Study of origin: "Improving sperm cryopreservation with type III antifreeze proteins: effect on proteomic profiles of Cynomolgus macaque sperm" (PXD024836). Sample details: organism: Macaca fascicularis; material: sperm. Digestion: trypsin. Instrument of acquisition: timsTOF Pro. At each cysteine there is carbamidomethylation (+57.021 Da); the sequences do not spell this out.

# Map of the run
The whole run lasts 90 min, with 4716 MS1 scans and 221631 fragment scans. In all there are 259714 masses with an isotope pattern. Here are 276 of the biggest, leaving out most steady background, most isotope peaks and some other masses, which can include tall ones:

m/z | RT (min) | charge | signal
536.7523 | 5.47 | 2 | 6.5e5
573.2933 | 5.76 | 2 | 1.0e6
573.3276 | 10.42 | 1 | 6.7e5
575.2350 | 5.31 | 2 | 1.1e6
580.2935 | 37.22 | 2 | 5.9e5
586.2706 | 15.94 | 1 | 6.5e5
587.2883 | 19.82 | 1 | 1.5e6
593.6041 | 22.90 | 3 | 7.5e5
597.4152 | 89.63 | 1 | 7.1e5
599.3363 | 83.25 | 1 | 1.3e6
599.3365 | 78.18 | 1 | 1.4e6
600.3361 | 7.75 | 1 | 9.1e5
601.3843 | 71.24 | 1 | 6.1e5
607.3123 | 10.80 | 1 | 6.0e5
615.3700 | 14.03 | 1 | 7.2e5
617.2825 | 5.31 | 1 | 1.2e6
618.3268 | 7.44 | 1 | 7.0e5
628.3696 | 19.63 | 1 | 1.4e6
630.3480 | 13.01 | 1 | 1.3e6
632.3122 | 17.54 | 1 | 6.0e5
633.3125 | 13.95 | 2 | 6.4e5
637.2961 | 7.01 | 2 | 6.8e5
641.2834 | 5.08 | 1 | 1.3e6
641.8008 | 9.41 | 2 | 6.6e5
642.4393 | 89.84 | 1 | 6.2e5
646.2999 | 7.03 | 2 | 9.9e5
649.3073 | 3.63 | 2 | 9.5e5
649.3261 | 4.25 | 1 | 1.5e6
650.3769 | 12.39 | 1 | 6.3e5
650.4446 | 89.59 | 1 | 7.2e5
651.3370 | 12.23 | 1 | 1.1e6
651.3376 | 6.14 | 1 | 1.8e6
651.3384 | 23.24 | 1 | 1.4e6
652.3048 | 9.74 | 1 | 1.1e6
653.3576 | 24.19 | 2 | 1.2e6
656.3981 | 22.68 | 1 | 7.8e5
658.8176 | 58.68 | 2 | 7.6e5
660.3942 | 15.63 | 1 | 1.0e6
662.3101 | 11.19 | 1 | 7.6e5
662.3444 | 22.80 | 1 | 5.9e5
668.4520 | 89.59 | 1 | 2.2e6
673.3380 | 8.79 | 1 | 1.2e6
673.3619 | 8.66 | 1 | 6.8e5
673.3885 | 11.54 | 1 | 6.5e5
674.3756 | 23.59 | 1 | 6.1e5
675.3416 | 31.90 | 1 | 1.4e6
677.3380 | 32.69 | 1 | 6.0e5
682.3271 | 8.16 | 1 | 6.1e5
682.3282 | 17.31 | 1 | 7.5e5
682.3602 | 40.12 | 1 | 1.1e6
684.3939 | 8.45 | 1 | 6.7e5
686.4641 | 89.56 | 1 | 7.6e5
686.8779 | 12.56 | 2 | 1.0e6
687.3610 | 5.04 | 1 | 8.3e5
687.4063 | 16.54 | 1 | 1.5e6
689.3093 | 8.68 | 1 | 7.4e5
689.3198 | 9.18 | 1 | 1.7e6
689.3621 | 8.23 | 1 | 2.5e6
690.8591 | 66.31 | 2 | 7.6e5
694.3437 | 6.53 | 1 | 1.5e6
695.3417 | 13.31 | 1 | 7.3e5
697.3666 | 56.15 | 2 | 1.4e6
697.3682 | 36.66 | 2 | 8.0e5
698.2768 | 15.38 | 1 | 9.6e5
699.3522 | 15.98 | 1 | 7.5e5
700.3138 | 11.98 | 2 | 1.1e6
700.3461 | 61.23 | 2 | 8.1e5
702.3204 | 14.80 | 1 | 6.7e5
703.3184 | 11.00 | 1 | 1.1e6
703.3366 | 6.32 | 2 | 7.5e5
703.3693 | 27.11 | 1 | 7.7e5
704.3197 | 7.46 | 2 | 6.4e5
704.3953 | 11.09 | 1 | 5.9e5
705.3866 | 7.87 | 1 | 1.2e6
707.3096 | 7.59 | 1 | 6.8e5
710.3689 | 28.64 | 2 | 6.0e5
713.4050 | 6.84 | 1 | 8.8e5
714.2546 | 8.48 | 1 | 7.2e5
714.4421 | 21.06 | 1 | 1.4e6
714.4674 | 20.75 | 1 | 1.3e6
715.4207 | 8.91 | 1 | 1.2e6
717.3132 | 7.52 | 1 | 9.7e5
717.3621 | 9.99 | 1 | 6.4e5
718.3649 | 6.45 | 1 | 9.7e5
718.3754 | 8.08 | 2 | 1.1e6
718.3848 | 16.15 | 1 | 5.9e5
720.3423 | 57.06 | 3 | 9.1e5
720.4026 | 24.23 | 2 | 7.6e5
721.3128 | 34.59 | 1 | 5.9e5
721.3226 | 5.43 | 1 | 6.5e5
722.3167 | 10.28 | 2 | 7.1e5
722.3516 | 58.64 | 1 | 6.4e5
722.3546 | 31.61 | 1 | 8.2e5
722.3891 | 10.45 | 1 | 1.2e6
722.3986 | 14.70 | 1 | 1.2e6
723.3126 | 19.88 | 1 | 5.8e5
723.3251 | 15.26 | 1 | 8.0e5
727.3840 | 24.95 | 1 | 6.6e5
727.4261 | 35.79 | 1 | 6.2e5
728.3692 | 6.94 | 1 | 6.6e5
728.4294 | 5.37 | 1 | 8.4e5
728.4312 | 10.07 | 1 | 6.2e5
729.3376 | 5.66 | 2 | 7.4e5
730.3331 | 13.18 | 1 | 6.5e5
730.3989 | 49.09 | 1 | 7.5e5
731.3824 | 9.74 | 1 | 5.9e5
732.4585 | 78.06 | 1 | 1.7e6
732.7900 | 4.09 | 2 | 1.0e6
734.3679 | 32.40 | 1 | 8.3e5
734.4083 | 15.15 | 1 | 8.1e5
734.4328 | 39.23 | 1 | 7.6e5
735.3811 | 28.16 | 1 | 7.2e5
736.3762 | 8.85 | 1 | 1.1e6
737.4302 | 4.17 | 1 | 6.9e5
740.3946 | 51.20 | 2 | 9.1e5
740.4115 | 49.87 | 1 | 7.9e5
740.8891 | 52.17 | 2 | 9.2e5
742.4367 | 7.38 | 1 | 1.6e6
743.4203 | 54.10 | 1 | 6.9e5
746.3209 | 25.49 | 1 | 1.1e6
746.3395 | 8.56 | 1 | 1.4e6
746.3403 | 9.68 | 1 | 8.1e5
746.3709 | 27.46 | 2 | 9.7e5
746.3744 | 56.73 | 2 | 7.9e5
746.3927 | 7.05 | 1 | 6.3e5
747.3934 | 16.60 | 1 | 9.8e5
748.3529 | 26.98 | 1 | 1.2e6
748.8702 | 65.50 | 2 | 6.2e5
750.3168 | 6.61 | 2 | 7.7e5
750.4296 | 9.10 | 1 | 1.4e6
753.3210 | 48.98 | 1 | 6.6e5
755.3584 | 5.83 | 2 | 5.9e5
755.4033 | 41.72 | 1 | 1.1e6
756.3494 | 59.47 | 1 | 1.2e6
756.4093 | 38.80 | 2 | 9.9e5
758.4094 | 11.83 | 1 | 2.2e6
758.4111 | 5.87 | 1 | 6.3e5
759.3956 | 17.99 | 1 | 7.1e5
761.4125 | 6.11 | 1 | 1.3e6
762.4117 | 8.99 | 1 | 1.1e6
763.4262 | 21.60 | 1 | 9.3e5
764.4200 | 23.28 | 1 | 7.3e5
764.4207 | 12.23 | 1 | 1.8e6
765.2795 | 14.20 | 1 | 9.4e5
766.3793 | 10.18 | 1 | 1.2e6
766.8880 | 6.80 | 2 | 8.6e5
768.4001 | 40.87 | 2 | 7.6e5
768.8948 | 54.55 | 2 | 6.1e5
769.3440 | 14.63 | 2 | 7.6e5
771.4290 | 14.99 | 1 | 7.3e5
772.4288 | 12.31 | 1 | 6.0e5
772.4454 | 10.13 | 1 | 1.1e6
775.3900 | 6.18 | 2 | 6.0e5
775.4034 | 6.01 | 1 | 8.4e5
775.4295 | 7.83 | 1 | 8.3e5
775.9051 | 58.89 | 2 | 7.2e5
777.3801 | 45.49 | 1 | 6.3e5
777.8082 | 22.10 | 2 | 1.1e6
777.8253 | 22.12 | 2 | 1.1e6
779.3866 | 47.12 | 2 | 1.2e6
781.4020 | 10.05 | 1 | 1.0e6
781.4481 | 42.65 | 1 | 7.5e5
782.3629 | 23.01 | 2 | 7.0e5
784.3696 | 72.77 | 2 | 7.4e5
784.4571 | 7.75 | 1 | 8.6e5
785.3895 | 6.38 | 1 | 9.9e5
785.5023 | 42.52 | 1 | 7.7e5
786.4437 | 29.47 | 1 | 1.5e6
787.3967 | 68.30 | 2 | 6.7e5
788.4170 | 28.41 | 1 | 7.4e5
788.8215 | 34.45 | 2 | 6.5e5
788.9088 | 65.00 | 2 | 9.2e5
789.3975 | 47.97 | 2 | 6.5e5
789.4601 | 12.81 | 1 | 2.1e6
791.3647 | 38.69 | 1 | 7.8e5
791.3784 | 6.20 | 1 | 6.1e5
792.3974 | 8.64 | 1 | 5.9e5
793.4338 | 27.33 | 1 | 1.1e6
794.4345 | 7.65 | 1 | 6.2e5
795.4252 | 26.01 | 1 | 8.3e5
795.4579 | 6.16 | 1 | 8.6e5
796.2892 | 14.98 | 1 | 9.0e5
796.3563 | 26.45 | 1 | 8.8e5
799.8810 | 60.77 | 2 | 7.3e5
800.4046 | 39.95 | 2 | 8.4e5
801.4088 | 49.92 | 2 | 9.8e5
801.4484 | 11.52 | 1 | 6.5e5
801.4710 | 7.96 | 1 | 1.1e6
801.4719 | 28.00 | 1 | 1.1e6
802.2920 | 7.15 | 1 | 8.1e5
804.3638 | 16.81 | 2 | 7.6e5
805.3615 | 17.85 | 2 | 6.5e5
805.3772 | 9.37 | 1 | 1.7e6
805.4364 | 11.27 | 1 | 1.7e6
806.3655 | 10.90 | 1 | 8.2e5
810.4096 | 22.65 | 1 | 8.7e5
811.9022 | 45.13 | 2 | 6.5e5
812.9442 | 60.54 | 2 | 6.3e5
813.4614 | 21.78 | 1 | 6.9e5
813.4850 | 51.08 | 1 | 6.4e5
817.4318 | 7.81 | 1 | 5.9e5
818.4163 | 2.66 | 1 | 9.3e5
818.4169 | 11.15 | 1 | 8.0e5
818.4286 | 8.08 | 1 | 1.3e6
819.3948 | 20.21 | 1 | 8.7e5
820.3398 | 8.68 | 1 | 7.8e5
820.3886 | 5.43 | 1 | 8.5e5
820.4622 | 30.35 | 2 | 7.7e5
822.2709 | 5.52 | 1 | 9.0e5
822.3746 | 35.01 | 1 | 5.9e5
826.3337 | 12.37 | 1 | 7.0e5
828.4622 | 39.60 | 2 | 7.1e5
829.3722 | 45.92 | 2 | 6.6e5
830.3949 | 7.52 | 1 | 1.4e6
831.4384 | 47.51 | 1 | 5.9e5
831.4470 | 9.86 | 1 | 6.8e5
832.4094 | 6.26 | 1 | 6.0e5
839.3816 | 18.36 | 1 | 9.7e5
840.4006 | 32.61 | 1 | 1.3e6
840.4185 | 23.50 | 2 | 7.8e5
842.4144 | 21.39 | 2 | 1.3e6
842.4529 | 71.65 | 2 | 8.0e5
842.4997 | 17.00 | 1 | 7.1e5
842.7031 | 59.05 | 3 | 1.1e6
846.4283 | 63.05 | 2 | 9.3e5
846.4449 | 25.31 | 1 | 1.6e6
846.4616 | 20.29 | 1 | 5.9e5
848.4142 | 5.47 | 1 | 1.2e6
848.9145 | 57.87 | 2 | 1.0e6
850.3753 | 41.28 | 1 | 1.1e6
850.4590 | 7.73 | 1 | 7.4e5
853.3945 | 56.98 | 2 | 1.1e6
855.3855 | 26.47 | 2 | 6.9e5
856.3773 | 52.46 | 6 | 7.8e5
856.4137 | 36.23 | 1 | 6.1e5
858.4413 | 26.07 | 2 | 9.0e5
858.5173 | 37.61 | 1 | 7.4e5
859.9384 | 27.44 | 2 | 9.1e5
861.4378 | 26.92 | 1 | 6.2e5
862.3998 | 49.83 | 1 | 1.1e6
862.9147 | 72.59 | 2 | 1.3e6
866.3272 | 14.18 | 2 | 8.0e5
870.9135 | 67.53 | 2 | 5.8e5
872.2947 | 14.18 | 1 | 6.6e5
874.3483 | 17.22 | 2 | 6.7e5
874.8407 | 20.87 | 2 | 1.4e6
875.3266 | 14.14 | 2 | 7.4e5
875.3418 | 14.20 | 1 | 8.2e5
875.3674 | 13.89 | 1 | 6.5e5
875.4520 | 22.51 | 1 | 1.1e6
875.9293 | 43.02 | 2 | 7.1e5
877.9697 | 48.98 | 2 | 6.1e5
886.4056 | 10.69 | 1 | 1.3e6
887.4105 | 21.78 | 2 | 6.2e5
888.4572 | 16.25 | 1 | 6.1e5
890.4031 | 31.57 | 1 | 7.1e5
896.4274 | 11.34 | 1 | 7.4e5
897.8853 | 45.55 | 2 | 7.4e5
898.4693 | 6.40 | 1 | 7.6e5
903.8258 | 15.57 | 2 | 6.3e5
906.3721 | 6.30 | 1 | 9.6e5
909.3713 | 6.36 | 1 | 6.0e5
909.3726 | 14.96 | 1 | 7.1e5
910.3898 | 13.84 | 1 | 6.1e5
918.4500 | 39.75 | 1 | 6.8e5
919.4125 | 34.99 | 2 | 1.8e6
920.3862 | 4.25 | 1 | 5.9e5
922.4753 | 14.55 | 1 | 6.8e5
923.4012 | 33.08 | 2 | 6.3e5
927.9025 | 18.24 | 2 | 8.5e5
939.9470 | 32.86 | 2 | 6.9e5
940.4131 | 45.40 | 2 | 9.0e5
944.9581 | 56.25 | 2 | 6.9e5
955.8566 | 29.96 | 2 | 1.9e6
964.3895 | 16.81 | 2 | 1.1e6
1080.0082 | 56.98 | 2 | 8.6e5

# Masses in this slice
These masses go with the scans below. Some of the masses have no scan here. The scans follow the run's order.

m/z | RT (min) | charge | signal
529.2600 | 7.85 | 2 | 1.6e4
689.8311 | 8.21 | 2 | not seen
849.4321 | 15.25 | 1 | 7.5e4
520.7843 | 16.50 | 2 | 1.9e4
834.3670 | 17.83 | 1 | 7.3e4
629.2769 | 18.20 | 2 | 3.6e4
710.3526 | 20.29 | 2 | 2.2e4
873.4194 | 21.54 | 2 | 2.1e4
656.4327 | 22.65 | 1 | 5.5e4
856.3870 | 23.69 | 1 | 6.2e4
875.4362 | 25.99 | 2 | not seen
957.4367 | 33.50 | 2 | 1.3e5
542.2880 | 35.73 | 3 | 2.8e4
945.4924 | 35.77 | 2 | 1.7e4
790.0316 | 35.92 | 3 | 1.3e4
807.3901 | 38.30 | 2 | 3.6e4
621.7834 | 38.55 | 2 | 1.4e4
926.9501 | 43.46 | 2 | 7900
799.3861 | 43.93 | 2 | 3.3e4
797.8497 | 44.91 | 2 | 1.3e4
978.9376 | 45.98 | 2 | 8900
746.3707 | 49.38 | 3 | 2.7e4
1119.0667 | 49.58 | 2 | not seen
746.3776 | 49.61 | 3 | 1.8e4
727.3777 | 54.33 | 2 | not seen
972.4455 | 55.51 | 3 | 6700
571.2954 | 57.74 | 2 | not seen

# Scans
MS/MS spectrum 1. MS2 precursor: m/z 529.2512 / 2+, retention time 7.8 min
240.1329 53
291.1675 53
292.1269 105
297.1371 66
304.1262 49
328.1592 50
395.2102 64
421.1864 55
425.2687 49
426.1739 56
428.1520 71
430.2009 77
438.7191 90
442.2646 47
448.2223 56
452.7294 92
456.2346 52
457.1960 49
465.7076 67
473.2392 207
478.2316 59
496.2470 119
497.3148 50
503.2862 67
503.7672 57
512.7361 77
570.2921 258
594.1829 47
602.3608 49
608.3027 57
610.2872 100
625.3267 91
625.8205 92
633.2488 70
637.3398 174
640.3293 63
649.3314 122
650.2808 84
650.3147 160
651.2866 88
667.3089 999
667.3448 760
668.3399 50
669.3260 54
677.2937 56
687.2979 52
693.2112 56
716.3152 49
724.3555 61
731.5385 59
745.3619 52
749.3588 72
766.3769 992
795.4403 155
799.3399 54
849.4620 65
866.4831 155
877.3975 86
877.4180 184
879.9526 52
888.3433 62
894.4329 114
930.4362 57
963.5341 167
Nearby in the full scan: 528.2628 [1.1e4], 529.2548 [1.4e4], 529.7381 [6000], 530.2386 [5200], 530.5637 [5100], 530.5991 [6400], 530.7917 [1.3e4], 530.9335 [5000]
Match: YQVGNTYGR
Confidence: 0.99
Matched peaks: y6 at 667.3089 | y7 at 766.3769 | y8-17 at 877.4180 | y4 at 496.2470 | y8 at 894.4329 | b2 at 292.1269 | y5 at 610.2872 | y8-18^2+ at 438.7191 | y6-17 at 650.2808 | b4-18 at 430.2009 | y7-17 at 749.3588 | y5-17^2+ at 297.1371 | y4-18 at 478.2316

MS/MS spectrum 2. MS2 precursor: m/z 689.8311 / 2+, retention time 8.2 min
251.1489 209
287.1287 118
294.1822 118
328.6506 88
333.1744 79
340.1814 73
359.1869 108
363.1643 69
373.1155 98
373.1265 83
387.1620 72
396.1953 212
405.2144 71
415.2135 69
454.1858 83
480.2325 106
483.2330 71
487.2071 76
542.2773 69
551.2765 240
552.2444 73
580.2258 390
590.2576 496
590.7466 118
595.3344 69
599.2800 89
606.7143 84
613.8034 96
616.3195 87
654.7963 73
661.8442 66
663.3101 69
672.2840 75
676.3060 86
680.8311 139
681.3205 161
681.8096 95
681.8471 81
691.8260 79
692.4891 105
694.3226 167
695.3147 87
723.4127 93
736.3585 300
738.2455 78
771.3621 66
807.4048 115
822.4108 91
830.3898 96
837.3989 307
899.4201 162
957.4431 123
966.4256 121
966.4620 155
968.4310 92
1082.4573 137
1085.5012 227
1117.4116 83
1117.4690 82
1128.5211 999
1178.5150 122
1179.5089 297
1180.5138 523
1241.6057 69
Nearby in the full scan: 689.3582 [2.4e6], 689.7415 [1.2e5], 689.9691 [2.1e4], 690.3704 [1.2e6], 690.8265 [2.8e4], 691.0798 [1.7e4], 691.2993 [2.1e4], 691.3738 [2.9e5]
Match: HIYQTGQAGEFK
Confidence: 0.99
Matched peaks: y10 at 1128.5211 | y8 at 837.3989 | y7 at 736.3585 | y5 at 551.2765 | b10 at 1085.5012 | b3-18 at 396.1953 | b2 at 251.1489 | b8 at 899.4201 | p-17^2+ at 681.3205 | p-18^2+ at 680.8311 | y2 at 294.1822 | y4 at 480.2325 | y3-18 at 405.2144 | y9^2+ at 483.2330 | y11 at 1241.6057 | b4 at 542.2773

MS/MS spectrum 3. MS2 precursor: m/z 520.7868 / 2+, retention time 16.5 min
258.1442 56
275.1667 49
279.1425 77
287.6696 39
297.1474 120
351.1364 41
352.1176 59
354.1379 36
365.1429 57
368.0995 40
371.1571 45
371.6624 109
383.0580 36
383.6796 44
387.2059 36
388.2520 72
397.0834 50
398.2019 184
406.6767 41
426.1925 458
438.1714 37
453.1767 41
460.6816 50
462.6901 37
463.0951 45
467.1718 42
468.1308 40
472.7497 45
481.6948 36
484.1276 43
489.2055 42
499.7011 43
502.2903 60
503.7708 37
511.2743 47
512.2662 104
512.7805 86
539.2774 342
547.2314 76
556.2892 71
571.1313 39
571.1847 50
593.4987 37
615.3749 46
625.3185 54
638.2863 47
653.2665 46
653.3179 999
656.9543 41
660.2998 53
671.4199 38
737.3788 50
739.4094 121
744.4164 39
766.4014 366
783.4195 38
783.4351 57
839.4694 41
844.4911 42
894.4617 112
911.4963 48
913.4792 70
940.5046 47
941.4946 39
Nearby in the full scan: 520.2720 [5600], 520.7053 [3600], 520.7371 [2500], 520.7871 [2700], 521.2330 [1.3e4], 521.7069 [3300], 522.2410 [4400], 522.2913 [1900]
Match: QS(-h2o)VEINLQK
Confidence: 0.85
Matched peaks: b6 at 653.3179 | b4 at 426.1925 | b7 at 766.4014 | b5 at 539.2774 | a4 at 398.2019 | b3 at 297.1474 | b8 at 894.4617 | p-17^2+ at 512.2662 | b3-18 at 279.1425 | y3 at 388.2520 | y4 at 502.2903 | y2-17 at 258.1442 | y2 at 275.1667 | y5 at 615.3749 | y6 at 744.4164

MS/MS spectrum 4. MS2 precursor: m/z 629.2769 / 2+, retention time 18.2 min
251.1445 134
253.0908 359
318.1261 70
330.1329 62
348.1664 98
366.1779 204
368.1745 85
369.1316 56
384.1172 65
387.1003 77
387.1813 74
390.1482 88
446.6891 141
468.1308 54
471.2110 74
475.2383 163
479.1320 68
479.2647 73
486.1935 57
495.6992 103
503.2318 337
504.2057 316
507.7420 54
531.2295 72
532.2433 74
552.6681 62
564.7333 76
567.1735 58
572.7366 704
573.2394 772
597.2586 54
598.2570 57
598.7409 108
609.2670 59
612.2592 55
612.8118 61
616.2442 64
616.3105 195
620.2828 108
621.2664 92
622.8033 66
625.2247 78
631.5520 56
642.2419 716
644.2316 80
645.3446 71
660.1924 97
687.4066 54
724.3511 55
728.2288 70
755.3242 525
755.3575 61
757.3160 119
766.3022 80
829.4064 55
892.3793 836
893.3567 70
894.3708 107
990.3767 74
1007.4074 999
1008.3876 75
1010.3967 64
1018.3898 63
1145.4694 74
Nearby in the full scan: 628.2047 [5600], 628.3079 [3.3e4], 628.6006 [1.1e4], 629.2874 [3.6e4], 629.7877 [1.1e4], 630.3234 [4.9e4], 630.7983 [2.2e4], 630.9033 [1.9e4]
Match: IHDHIFCCR
Confidence: 0.99
Matched peaks: y7 at 1007.4074 | y6 at 892.3793 | y8^2+ iso1 at 573.2394 | y4 at 642.2419 | y8^2+ at 572.7366 | y5 at 755.3242 | internal-HD at 253.0908 | b4 at 503.2318 | y7^2+ at 504.2057 | b3 at 366.1779 | b5 at 616.3105 | a4 at 475.2383 | y6^2+ at 446.6891 | b2 at 251.1445 | y7-17^2+ at 495.6992 | b3-18 at 348.1664 | internal-HDH at 390.1482 | y4-17 at 625.2247 | y7-17 at 990.3767 | internal-FCC at 468.1308

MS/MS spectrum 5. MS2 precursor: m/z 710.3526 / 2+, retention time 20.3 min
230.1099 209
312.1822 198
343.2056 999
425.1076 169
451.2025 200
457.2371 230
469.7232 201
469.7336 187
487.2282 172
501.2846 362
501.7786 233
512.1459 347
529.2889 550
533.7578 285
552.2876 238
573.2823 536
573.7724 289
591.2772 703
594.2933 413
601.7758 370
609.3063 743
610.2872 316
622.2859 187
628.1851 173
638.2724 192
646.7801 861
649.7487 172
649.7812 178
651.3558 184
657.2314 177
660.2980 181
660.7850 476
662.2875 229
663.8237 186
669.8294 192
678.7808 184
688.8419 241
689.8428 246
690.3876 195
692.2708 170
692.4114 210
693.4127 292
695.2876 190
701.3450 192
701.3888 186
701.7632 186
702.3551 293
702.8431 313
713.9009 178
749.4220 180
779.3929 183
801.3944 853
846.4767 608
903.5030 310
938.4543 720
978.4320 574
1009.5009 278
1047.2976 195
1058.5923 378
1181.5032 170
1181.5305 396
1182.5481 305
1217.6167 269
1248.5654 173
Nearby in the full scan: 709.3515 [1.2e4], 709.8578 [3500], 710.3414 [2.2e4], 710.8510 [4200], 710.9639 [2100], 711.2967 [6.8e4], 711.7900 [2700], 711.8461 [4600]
Match: TTCGPGPGHLVPAR
Confidence: 0.85
Matched peaks: y3 at 343.2056 | y12^2+ at 609.3063 | y8 at 846.4767 | b10 at 978.4320 | y11^2+ at 529.2889 | y9 at 903.5030 | y12 at 1217.6167 | y6 at 692.4114 | p-18^2+ at 701.3450

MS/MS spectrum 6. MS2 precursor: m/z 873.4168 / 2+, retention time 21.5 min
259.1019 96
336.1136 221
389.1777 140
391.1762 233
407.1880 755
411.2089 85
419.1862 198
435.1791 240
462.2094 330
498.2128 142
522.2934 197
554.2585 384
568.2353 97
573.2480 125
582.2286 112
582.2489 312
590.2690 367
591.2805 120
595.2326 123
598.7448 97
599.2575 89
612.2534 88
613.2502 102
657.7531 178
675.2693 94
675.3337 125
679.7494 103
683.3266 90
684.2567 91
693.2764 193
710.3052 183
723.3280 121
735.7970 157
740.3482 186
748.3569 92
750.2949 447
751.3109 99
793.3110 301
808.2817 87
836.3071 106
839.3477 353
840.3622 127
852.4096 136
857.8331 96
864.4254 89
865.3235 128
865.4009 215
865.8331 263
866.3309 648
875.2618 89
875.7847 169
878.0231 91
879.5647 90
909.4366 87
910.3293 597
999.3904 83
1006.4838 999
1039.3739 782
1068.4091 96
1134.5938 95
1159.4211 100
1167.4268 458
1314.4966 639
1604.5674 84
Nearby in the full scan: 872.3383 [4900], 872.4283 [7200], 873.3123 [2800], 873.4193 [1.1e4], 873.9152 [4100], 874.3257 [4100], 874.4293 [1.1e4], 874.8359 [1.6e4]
Match: (pyro)-EIGDTNKPGNTDFSIR
Confidence: 0.30
Matched peaks: y9 at 1006.4838 | y4 at 522.2934 | b7 at 740.3482 | b5 at 498.2128 | y7 at 852.4096 | y12^2+ at 675.3337 | b6-17 at 595.2326 | b7-17 at 723.3280 | b6 at 612.2534 | y8 at 909.4366

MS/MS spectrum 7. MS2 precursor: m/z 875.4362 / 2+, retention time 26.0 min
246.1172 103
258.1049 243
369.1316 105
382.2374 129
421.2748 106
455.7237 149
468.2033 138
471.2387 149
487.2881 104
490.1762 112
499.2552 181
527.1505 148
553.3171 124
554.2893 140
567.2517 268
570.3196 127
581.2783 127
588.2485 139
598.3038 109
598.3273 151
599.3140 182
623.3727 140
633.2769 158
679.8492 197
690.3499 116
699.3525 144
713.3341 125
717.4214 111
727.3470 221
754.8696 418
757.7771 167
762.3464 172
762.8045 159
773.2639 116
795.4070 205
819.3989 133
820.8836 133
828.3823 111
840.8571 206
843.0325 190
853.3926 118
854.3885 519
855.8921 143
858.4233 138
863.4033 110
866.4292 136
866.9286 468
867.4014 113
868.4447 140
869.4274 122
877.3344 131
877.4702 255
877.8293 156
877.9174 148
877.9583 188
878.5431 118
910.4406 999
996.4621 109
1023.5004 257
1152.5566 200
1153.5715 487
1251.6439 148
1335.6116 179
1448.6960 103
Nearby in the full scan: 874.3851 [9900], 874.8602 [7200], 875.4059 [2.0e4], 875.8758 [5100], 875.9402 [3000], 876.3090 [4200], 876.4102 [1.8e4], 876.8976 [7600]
Match: LQEQVELDQNHLQR
Confidence: 0.99
Matched peaks: y7 at 910.4406 | p-17^2+ at 866.9286 | y12^2+ at 754.8696 | b6 at 727.3470 | y6 at 795.4070 | y9 at 1152.5566 | b4 at 499.2552 | b5 at 598.3273 | y7^2+ at 455.7237 | y10 at 1251.6439 | p-18^2+ at 866.4292 | a5 at 570.3196 | b5-17 at 581.2783 | y4 at 553.3171 | y11^2+ at 690.3499

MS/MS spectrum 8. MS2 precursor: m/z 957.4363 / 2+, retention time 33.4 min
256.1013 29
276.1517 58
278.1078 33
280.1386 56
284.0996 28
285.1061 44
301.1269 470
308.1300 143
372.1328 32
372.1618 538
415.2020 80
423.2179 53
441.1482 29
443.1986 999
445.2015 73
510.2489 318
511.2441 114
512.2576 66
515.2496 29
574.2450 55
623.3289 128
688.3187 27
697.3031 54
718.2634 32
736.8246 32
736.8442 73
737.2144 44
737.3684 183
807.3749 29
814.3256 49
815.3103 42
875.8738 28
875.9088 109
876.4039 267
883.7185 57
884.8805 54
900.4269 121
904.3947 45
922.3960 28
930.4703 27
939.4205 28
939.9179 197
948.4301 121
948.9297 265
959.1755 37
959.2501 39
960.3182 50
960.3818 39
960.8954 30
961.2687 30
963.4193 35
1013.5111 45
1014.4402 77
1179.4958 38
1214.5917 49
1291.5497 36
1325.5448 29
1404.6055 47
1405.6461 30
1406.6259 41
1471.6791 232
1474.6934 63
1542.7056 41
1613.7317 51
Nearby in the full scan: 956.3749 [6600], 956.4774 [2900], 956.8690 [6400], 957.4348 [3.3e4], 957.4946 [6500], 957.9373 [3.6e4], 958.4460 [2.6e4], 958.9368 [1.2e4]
Match: YHAAPCNSIYNISFEK
Confidence: 0.99
Matched peaks: b4 at 443.1986 | b3 at 372.1618 | b2 at 301.1269 | y4 at 510.2489 | p-17^2+ at 948.9297 | y12 at 1471.6791 | y6 at 737.3684 | y5 at 623.3289 | y7 at 900.4269 | p-18^2+ at 948.4301 | y15^2+ at 875.9088 | a4 at 415.2020 | b9 at 1014.4402 | y2 at 276.1517 | internal-HAA at 280.1386 | y3 at 423.2179 | y14 at 1613.7317 | y10 at 1214.5917 | b7 at 814.3256 | b12 at 1404.6055 | y8 at 1013.5111 | y13 at 1542.7056 | b11 at 1291.5497 | internal-YN at 278.1078 | y14^2+ at 807.3749 | b15-17^2+ at 875.8738

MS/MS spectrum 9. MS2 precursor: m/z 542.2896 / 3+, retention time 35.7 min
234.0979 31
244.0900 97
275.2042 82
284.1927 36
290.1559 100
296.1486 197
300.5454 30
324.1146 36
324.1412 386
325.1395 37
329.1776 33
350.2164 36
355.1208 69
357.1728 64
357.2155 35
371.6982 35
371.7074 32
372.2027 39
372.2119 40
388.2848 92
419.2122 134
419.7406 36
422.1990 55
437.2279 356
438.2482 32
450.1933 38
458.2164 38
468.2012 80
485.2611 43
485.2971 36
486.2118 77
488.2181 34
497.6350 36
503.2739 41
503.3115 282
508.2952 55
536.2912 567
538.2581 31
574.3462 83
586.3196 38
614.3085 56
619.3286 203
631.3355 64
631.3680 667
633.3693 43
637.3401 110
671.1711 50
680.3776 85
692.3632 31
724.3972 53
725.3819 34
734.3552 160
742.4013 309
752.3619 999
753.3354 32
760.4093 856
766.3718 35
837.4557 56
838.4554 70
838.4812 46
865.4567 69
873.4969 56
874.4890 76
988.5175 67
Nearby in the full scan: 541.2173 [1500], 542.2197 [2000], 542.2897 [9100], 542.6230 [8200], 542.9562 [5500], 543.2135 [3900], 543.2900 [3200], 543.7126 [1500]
Match: HWLVTDIEGADLKK
Confidence: 0.99
Matched peaks: b6 at 752.3619 | y7 at 760.4093 | y6 at 631.3680 | b4 at 536.2912 | b2 at 324.1412 | b3 at 437.2279 | y7-18 at 742.4013 | y4 at 503.3115 | b5-18 at 619.3286 | a2 at 296.1486 | b6-18 at 734.3552 | b3-18 at 419.2122 | b5 at 637.3401 | internal-GAD at 244.0900 | y3 at 388.2848 | y5 at 574.3462 | y2 at 275.2042 | y9 at 988.5175 | internal-GADL at 357.1728 | y8 at 873.4969 | a4 at 508.2952 | y4-18 at 485.2971 | y7-18^2+ at 371.7074

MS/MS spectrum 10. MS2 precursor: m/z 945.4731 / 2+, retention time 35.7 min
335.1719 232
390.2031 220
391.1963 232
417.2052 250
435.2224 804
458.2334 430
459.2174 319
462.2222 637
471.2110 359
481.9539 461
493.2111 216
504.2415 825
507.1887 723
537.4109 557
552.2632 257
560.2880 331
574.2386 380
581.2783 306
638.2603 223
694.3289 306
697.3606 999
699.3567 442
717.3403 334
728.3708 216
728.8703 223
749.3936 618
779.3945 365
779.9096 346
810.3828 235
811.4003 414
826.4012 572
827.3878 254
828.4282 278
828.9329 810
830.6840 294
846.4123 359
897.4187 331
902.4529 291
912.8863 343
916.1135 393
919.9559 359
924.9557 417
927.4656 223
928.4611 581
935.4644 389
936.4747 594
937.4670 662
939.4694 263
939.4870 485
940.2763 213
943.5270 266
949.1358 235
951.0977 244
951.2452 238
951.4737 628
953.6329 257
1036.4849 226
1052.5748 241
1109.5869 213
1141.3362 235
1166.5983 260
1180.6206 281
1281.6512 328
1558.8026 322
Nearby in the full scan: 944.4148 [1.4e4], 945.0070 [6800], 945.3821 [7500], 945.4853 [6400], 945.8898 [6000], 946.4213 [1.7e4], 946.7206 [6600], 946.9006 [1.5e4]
Match: SFVTSSTQILEHQDAVK
Confidence: 0.90
Matched peaks: y6 at 697.3606 | b5-18 at 504.2415 | b4 at 435.2224 | b9 at 951.4737 | p-18^2+ at 936.4747 | y7 at 826.4012 | y8 at 939.4870 | y10 at 1180.6206 | y15^2+ at 828.4282 | y9 at 1052.5748 | y13^2+ iso1 at 728.8703 | y13^2+ at 728.3708

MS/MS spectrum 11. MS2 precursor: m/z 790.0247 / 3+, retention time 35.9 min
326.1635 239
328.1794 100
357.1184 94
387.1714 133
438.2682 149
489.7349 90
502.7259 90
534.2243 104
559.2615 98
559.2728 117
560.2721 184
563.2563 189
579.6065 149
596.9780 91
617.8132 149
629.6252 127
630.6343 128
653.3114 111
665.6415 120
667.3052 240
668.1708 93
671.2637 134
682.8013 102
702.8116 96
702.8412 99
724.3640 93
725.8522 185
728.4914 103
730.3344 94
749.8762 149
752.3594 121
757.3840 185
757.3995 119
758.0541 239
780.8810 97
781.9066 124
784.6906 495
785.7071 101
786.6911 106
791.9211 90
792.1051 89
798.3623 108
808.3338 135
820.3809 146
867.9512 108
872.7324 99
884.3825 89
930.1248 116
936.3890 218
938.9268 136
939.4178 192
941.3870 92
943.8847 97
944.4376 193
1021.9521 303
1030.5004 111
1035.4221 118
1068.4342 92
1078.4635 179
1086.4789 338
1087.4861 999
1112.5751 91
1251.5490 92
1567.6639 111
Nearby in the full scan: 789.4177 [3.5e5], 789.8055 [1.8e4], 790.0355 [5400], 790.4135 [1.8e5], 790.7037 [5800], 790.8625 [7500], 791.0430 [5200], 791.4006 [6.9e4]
Match: PVEFQEHHLSEVQNMASEEK
Confidence: 0.90
Matched peaks: y18^2+ at 1086.4789 | y17^2+ at 1021.9521 | b11^2+ at 667.3052 | b3 at 326.1635 | y8 at 936.3890 | y16-18^2+ at 939.4178 | y5 at 563.2563 | b16^2+ at 938.9268 | y7 at 808.3338 | b9^2+ at 559.2728 | b13^2+ at 780.8810 | b6 at 730.3344 | y11 at 1251.5490 | b8^2+ at 502.7259 | y15^2+ at 884.3825

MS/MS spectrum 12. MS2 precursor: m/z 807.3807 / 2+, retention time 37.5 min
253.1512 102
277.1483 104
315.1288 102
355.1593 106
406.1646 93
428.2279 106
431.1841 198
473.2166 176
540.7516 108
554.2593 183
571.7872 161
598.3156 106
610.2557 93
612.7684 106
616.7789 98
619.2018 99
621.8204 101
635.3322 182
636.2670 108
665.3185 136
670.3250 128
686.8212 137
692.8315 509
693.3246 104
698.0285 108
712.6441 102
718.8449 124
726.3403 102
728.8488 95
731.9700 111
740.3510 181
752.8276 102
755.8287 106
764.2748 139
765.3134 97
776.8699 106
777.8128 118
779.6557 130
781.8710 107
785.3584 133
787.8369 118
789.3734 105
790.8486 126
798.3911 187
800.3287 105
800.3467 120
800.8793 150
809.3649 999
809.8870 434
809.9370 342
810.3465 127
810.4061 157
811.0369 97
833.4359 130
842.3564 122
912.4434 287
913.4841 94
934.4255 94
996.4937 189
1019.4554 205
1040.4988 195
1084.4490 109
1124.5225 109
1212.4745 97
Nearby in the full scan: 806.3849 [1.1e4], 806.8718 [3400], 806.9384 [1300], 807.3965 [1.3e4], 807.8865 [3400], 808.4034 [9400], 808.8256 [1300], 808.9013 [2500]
Match: EIETTQNYLM(ox)DIK
Confidence: 0.90
Matched peaks: y7 at 912.4434 | y8 at 1040.4988 | y6 at 798.3911 | y5 at 635.3322 | b4 at 473.2166 | y9-17 at 1124.5225

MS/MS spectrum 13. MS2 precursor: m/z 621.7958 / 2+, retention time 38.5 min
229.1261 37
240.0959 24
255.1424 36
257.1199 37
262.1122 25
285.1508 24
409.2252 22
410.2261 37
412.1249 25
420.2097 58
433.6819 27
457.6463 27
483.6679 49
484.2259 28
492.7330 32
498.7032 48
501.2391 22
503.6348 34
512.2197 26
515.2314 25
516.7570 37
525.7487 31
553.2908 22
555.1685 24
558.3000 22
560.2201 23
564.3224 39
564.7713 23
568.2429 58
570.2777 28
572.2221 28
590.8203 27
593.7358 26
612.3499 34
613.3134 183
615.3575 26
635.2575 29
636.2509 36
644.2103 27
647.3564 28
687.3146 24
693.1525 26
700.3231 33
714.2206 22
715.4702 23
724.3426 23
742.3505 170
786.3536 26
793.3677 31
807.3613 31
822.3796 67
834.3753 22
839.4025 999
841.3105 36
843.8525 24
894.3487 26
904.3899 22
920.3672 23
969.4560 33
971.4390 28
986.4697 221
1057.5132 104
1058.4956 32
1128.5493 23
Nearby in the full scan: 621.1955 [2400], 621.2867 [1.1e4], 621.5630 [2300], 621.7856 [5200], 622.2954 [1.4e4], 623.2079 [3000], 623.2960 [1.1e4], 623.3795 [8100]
Match: NAAFPEGFHPR
Confidence: 0.99
Matched peaks: y7 at 839.4025 | y8 at 986.4697 | y5 at 613.3134 | y6 at 742.3505 | y9 at 1057.5132 | y7-17 at 822.3796 | y7^2+ at 420.2097 | internal-PEGFH at 568.2429 | a3 at 229.1261 | b3 at 257.1199 | y2-17 at 255.1424 | y8-17 at 969.4560 | b10-18^2+ at 525.7487 | b5-17 at 484.2259 | b9 at 971.4390 | b7 at 687.3146 | b3-17 at 240.0959 | y6-18 at 724.3426 | y10 at 1128.5493 | y10^2+ at 564.7713 | b8 at 834.3753 | b5 at 501.2391 | y3 at 409.2252

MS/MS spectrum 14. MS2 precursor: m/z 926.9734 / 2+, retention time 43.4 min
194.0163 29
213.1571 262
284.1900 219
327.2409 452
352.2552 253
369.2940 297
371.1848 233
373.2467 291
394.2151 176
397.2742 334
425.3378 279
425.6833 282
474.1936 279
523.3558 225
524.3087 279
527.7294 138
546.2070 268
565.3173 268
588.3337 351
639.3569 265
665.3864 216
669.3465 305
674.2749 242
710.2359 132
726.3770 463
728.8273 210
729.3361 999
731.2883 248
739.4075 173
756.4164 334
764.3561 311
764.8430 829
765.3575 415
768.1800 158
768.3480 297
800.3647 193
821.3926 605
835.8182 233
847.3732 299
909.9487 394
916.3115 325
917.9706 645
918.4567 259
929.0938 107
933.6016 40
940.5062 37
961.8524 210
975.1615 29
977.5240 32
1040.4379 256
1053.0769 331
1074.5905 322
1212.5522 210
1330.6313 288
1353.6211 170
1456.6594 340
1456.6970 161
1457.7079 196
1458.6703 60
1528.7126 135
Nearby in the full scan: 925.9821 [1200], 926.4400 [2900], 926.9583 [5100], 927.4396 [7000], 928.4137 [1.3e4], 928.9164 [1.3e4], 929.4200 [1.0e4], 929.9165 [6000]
Match: VILAPFDNEQSDLVHR
Confidence: 0.75
Matched peaks: p-18^2+ at 917.9706 | y6 at 726.3770 | b4 at 397.2742 | b7 at 756.4164 | y13^2+ at 764.3561 | internal-PFDN at 474.1936 | y5 at 639.3569 | b2 at 213.1571 | p-17^2+ at 918.4567 | internal-PFDNEQ at 731.2883 | y12^2+ at 728.8273 | y10 at 1212.5522 | y12 iso1 at 1457.7079 | y3-17 at 394.2151 | y12 at 1456.6970

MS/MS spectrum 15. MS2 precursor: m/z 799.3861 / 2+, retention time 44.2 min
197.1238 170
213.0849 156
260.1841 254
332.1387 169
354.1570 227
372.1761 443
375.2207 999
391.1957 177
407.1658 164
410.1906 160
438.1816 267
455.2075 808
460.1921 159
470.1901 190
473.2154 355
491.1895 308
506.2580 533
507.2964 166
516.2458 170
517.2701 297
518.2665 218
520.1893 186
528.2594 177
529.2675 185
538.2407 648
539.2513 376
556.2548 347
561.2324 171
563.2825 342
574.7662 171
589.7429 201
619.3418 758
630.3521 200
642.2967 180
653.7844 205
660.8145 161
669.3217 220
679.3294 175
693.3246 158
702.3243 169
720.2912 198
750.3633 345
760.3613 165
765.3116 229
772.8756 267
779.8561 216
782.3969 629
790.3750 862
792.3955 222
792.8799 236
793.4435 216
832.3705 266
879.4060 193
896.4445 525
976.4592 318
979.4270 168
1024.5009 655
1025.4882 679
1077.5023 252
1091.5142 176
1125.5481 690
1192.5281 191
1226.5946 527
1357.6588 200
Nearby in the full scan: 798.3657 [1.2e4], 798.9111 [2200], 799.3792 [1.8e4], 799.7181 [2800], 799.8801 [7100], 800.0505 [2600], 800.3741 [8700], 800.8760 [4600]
Compared with scan 12, the neutral mass is about 15.99 Da lighter. Shared peaks include that scan's b4. Shifted by that mass: that scan's y5 to 619.3418, y6 to 782.3969, y7 to 896.4445, y8 to 1024.5009.
Match: EIETTQNYLMDIK
Confidence: 0.99
Matched peaks: y3 at 375.2207 | p-18^2+ at 790.3750 | b4-18 at 455.2075 | y5 at 619.3418 | y9 at 1125.5481 | y8 at 1024.5009 | y6 at 782.3969 | y4 at 506.2580 | y10 at 1226.5946 | y7 at 896.4445 | b3 at 372.1761 | b4 at 473.2154 | b5-18 at 556.2548 | y9^2+ at 563.2825 | y11-18^2+ at 669.3217 | internal-NYL at 391.1957 | internal-ETT at 332.1387 | b6 at 702.3243 | b8 at 979.4270
Likely also present: MLCDTWCIEAAAR/2 at m/z 798.84, with y5 at 517.2701 | y6 at 630.3521 | y8 at 976.4592 | y9 at 1077.5023 | y10 at 1192.5281

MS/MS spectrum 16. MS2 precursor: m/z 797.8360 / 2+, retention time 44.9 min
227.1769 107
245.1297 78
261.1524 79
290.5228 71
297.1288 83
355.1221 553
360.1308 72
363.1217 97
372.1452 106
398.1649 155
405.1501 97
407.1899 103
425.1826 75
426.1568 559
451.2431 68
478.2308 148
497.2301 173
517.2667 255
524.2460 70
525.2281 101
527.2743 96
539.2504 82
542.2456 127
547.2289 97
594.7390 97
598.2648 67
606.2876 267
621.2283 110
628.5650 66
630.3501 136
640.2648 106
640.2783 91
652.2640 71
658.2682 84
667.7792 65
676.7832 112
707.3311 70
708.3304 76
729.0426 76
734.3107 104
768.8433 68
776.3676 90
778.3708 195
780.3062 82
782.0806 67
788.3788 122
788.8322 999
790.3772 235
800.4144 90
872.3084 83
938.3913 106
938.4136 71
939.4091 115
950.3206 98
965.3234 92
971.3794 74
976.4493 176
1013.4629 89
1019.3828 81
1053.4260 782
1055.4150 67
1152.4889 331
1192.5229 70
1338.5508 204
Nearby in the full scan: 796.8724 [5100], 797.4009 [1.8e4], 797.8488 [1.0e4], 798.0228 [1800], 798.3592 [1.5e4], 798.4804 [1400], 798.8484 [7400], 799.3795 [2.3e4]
Match: QQDAVDCATQAMEK
Confidence: 0.99
Matched peaks: p-18^2+ at 788.8322 | y9 at 1053.4260 | b4-17 at 426.1568 | b3-17 at 355.1221 | y10 at 1152.4889 | y5 at 606.2876 | y12 at 1338.5508 | y7 at 778.3708 | y4 at 478.2308 | b5 at 542.2456 | b3 at 372.1452 | y3 at 407.1899 | b5-17 at 525.2281 | b9-18 at 971.3794 | y8 at 938.4136 | y6 at 707.3311 | b5-18 at 524.2460

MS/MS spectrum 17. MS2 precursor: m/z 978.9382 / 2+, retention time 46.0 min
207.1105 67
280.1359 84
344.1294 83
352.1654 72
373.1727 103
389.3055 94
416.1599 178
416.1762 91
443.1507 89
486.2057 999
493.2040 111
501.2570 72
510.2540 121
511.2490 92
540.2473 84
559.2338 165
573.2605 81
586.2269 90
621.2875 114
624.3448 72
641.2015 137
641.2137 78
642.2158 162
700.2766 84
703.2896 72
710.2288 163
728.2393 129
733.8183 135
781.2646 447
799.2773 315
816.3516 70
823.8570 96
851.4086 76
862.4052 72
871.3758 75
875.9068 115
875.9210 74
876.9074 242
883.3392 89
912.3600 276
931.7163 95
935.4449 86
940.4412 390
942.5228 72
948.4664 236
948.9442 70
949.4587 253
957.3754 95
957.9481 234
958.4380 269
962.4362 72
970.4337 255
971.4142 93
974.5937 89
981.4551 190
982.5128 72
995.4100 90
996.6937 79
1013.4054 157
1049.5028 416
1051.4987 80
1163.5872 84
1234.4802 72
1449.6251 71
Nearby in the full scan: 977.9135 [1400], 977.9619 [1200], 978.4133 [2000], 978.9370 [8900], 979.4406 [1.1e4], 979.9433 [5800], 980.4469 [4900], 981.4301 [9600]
Match: no peptide assigned

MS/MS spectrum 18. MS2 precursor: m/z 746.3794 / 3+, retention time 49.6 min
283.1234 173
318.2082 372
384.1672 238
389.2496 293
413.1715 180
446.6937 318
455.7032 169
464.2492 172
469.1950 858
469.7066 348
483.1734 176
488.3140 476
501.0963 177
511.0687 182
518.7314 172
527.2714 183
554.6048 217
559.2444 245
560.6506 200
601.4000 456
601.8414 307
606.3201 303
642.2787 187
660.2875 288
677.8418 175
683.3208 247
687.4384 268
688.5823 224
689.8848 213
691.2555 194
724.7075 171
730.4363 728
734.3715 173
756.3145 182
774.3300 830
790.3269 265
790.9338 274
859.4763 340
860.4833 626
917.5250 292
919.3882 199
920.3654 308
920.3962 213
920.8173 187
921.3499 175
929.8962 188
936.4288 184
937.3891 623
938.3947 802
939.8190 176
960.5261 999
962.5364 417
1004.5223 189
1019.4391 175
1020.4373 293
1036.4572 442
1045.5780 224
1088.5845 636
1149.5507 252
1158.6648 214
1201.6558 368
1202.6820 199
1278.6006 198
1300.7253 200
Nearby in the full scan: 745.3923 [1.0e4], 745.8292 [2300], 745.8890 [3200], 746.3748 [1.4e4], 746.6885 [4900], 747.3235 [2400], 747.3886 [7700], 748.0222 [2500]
Match: TQGGSQTNYVLQTEELVAK(carb)K
Confidence: 0.90
Matched peaks: y8 at 960.5261 | b8 at 774.3300 | y6 at 730.4363 | y9 at 1088.5845 | b9 at 937.3891 | y4 at 488.3140 | y5 at 601.4000 | b10 at 1036.4572 | y2 at 318.2082 | y10 at 1201.6558 | y7 at 859.4763 | b9-17 at 920.3654 | y3 at 389.2496 | b7 at 660.2875 | b11 at 1149.5507 | b6 at 559.2444 | b9-18 iso1 at 920.3962 | y11 at 1300.7253 | b9-18 at 919.3882 | y18^2+ at 1004.5223 | b7-18 at 642.2787 | b8-18 at 756.3145 | b5-18 at 413.1715 | b10-17 at 1019.4391

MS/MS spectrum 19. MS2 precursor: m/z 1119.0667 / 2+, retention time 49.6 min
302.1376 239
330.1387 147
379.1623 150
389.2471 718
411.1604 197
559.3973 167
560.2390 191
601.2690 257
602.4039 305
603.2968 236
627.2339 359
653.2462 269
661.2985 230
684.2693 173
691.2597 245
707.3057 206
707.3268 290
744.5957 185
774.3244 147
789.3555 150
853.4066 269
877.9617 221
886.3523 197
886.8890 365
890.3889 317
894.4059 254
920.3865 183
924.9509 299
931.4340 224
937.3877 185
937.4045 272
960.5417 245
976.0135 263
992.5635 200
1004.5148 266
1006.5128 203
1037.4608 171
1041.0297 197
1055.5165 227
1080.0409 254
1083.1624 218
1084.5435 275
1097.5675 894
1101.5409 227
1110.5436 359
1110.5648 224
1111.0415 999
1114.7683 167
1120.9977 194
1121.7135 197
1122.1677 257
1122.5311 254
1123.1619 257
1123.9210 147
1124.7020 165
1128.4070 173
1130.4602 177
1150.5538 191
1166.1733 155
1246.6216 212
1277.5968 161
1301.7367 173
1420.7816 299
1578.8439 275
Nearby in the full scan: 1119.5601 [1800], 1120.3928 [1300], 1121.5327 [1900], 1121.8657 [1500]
Same neutral mass and time as scan 18, whose b8, b9, y3, y8 and y18^2+ are here too. So it is probably the same peptide, though this scan can't settle it alone.
Match: none found

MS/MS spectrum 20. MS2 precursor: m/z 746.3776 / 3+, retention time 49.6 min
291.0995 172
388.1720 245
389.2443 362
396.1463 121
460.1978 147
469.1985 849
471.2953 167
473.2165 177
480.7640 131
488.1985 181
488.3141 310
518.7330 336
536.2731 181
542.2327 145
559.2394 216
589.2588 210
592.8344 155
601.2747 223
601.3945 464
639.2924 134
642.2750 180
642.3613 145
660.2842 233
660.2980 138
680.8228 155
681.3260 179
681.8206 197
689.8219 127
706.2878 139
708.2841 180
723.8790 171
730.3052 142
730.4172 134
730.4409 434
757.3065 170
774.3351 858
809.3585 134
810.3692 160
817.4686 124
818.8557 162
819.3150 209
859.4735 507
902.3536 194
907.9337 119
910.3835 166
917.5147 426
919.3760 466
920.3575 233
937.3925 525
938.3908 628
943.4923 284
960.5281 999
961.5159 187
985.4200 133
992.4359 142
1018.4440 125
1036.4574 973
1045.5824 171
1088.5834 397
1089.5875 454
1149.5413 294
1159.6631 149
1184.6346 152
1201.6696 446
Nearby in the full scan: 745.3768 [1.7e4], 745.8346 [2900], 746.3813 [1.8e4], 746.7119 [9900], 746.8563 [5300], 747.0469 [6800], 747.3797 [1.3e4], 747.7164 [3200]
Same precursor as scan 18 and at about the same time. Recurring here: that scan's y3, y4, y5, y6, y7, y8, y9 and y10.
Match: TQGGSQTNYVLQTEELVAK(carb)K
Confidence: 0.90
Matched peaks: y8 at 960.5281 | b10 at 1036.4574 | b8 at 774.3351 | b9 at 937.3925 | y7 at 859.4735 | b9-18 at 919.3760 | y5 at 601.3945 | y9 iso1 at 1089.5875 | y10 at 1201.6696 | y6 at 730.4409 | y9 at 1088.5834 | y3 at 389.2443 | y4 at 488.3141 | b11 at 1149.5413 | y8-17 at 943.4923 | b9-17 at 920.3575 | b6 at 559.2394 | y9-17^2+ at 536.2731 | b7-18 at 642.2750 | internal-TEEL at 473.2165 | y12-17^2+ at 723.8790 | b8-17 at 757.3065 | y4-17 at 471.2953 | y10-17^2+ at 592.8344 | y10-17 at 1184.6346 | y11-17^2+ at 642.3613 | b7 at 660.2980 | y8^2+ at 480.7640 | b10-18 at 1018.4440

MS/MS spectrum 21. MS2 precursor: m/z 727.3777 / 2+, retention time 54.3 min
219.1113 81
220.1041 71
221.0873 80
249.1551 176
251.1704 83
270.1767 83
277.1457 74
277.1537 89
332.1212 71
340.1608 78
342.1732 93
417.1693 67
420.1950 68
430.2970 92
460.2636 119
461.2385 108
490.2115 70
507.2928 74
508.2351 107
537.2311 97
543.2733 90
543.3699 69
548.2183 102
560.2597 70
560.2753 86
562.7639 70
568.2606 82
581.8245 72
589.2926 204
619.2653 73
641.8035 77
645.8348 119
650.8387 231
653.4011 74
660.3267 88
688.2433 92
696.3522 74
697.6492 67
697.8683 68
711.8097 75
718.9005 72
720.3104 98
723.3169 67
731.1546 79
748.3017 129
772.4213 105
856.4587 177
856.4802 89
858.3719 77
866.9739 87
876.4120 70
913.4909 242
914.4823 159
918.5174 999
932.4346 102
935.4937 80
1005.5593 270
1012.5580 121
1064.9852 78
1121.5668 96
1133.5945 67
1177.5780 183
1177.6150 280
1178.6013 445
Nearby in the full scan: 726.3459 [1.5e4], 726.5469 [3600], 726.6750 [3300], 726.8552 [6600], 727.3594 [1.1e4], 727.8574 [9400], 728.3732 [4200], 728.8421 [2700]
Match: YLGN(deam)SPYDIALVK
Confidence: 0.55
Matched peaks: y8 at 918.5174 | y11 at 1177.6150 | y9 at 1005.5593 | a2 at 249.1551 | y4 at 430.2970 | b2 at 277.1537

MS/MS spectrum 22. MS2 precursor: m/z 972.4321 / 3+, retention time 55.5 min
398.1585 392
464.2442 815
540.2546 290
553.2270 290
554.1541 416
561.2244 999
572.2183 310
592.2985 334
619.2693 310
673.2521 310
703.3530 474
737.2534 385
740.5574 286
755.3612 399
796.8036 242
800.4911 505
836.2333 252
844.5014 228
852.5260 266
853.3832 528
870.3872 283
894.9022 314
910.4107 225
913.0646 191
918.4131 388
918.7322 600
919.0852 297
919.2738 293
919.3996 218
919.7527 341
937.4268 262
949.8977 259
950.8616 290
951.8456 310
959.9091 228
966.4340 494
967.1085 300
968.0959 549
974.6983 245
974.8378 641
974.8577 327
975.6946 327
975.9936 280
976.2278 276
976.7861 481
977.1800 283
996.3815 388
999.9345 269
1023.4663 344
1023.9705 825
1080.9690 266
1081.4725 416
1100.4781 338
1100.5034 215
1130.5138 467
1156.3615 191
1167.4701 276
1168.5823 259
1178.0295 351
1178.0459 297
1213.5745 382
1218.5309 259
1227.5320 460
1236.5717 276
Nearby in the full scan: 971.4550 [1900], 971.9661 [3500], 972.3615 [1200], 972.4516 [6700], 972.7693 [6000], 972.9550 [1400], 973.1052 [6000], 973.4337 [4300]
Match: YPGQDPVDLDIYQSSHMVDYQPYGK
Confidence: 0.90
Matched peaks: b5 at 561.2244 | b18^2+ iso1 at 1023.9705 | y4 at 464.2442 | y7-17 at 853.3832 | p-18^3+ at 966.4340 | b19^2+ iso1 at 1081.4725 | y6 at 755.3612 | b11 at 1213.5745 | b18^2+ at 1023.4663 | b10 at 1100.4781 | y5 at 592.2985 | y10^2+ at 619.2693 | y20^2+ at 1178.0459 | y7 at 870.3872 | b19^2+ at 1080.9690 | y9 at 1100.5034

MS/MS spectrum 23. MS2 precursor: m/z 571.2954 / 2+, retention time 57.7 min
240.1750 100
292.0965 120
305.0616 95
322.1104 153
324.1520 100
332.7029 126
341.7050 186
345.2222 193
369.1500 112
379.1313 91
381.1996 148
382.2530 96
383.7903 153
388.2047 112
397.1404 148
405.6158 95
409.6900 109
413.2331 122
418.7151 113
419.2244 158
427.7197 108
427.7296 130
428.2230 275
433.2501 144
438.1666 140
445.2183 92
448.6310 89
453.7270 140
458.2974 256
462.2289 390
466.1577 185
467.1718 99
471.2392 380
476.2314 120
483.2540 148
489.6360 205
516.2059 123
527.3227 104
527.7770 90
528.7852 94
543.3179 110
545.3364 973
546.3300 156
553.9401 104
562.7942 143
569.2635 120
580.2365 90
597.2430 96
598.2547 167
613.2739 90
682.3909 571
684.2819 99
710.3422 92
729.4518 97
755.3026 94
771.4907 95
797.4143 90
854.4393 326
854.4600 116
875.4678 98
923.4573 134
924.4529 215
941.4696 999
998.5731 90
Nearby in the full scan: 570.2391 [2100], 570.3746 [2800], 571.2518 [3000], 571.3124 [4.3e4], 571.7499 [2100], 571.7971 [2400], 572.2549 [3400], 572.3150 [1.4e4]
Match: SLSGDHSIIGR
Confidence: 0.99
Matched peaks: y9 at 941.4696 | y5 at 545.3364 | y6 at 682.3909 | y9-18^2+ at 462.2289 | y9^2+ at 471.2392 | y8 at 854.4393 | y4 at 458.2974 | y9-17 at 924.4529 | y3 at 345.2222 | y6^2+ at 341.7050 | internal-SGDH at 397.1404 | p-17^2+ at 562.7942 | y9-18 at 923.4573 | y8^2+ at 427.7296 | y8-18^2+ at 418.7151 | y5-18 at 527.3227 | b7 at 684.2819 | y10^2+ at 527.7770 | y7 at 797.4143

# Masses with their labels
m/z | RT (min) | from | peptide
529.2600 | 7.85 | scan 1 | YQVGNTYGR
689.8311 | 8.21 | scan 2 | HIYQTGQAGEFK
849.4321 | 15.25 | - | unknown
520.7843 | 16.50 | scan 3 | QS(-h2o)VEINLQK
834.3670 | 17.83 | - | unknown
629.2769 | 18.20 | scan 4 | IHDHIFCCR
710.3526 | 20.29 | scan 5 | TTCGPGPGHLVPAR
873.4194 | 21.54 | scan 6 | (pyro)-EIGDTNKPGNTDFSIR (only a guess)
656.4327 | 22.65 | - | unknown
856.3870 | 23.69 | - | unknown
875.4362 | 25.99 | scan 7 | LQEQVELDQNHLQR
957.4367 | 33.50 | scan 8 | YHAAPCNSIYNISFEK
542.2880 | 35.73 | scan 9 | HWLVTDIEGADLKK
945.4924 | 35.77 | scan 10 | SFVTSSTQILEHQDAVK
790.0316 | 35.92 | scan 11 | PVEFQEHHLSEVQNMASEEK
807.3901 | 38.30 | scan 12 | EIETTQNYLM(ox)DIK
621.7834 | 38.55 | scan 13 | NAAFPEGFHPR
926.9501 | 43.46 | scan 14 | VILAPFDNEQSDLVHR (uncertain)
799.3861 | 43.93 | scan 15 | EIETTQNYLMDIK
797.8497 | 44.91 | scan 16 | QQDAVDCATQAMEK
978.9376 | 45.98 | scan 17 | unknown
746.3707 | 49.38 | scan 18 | TQGGSQTNYVLQTEELVAK(carb)K
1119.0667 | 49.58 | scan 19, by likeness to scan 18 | TQGGSQTNYVLQTEELVAK(carb)K
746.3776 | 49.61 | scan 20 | TQGGSQTNYVLQTEELVAK(carb)K
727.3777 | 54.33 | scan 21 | YLGN(deam)SPYDIALVK (uncertain)
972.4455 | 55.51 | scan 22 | YPGQDPVDLDIYQSSHMVDYQPYGK
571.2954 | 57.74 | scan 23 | SLSGDHSIIGR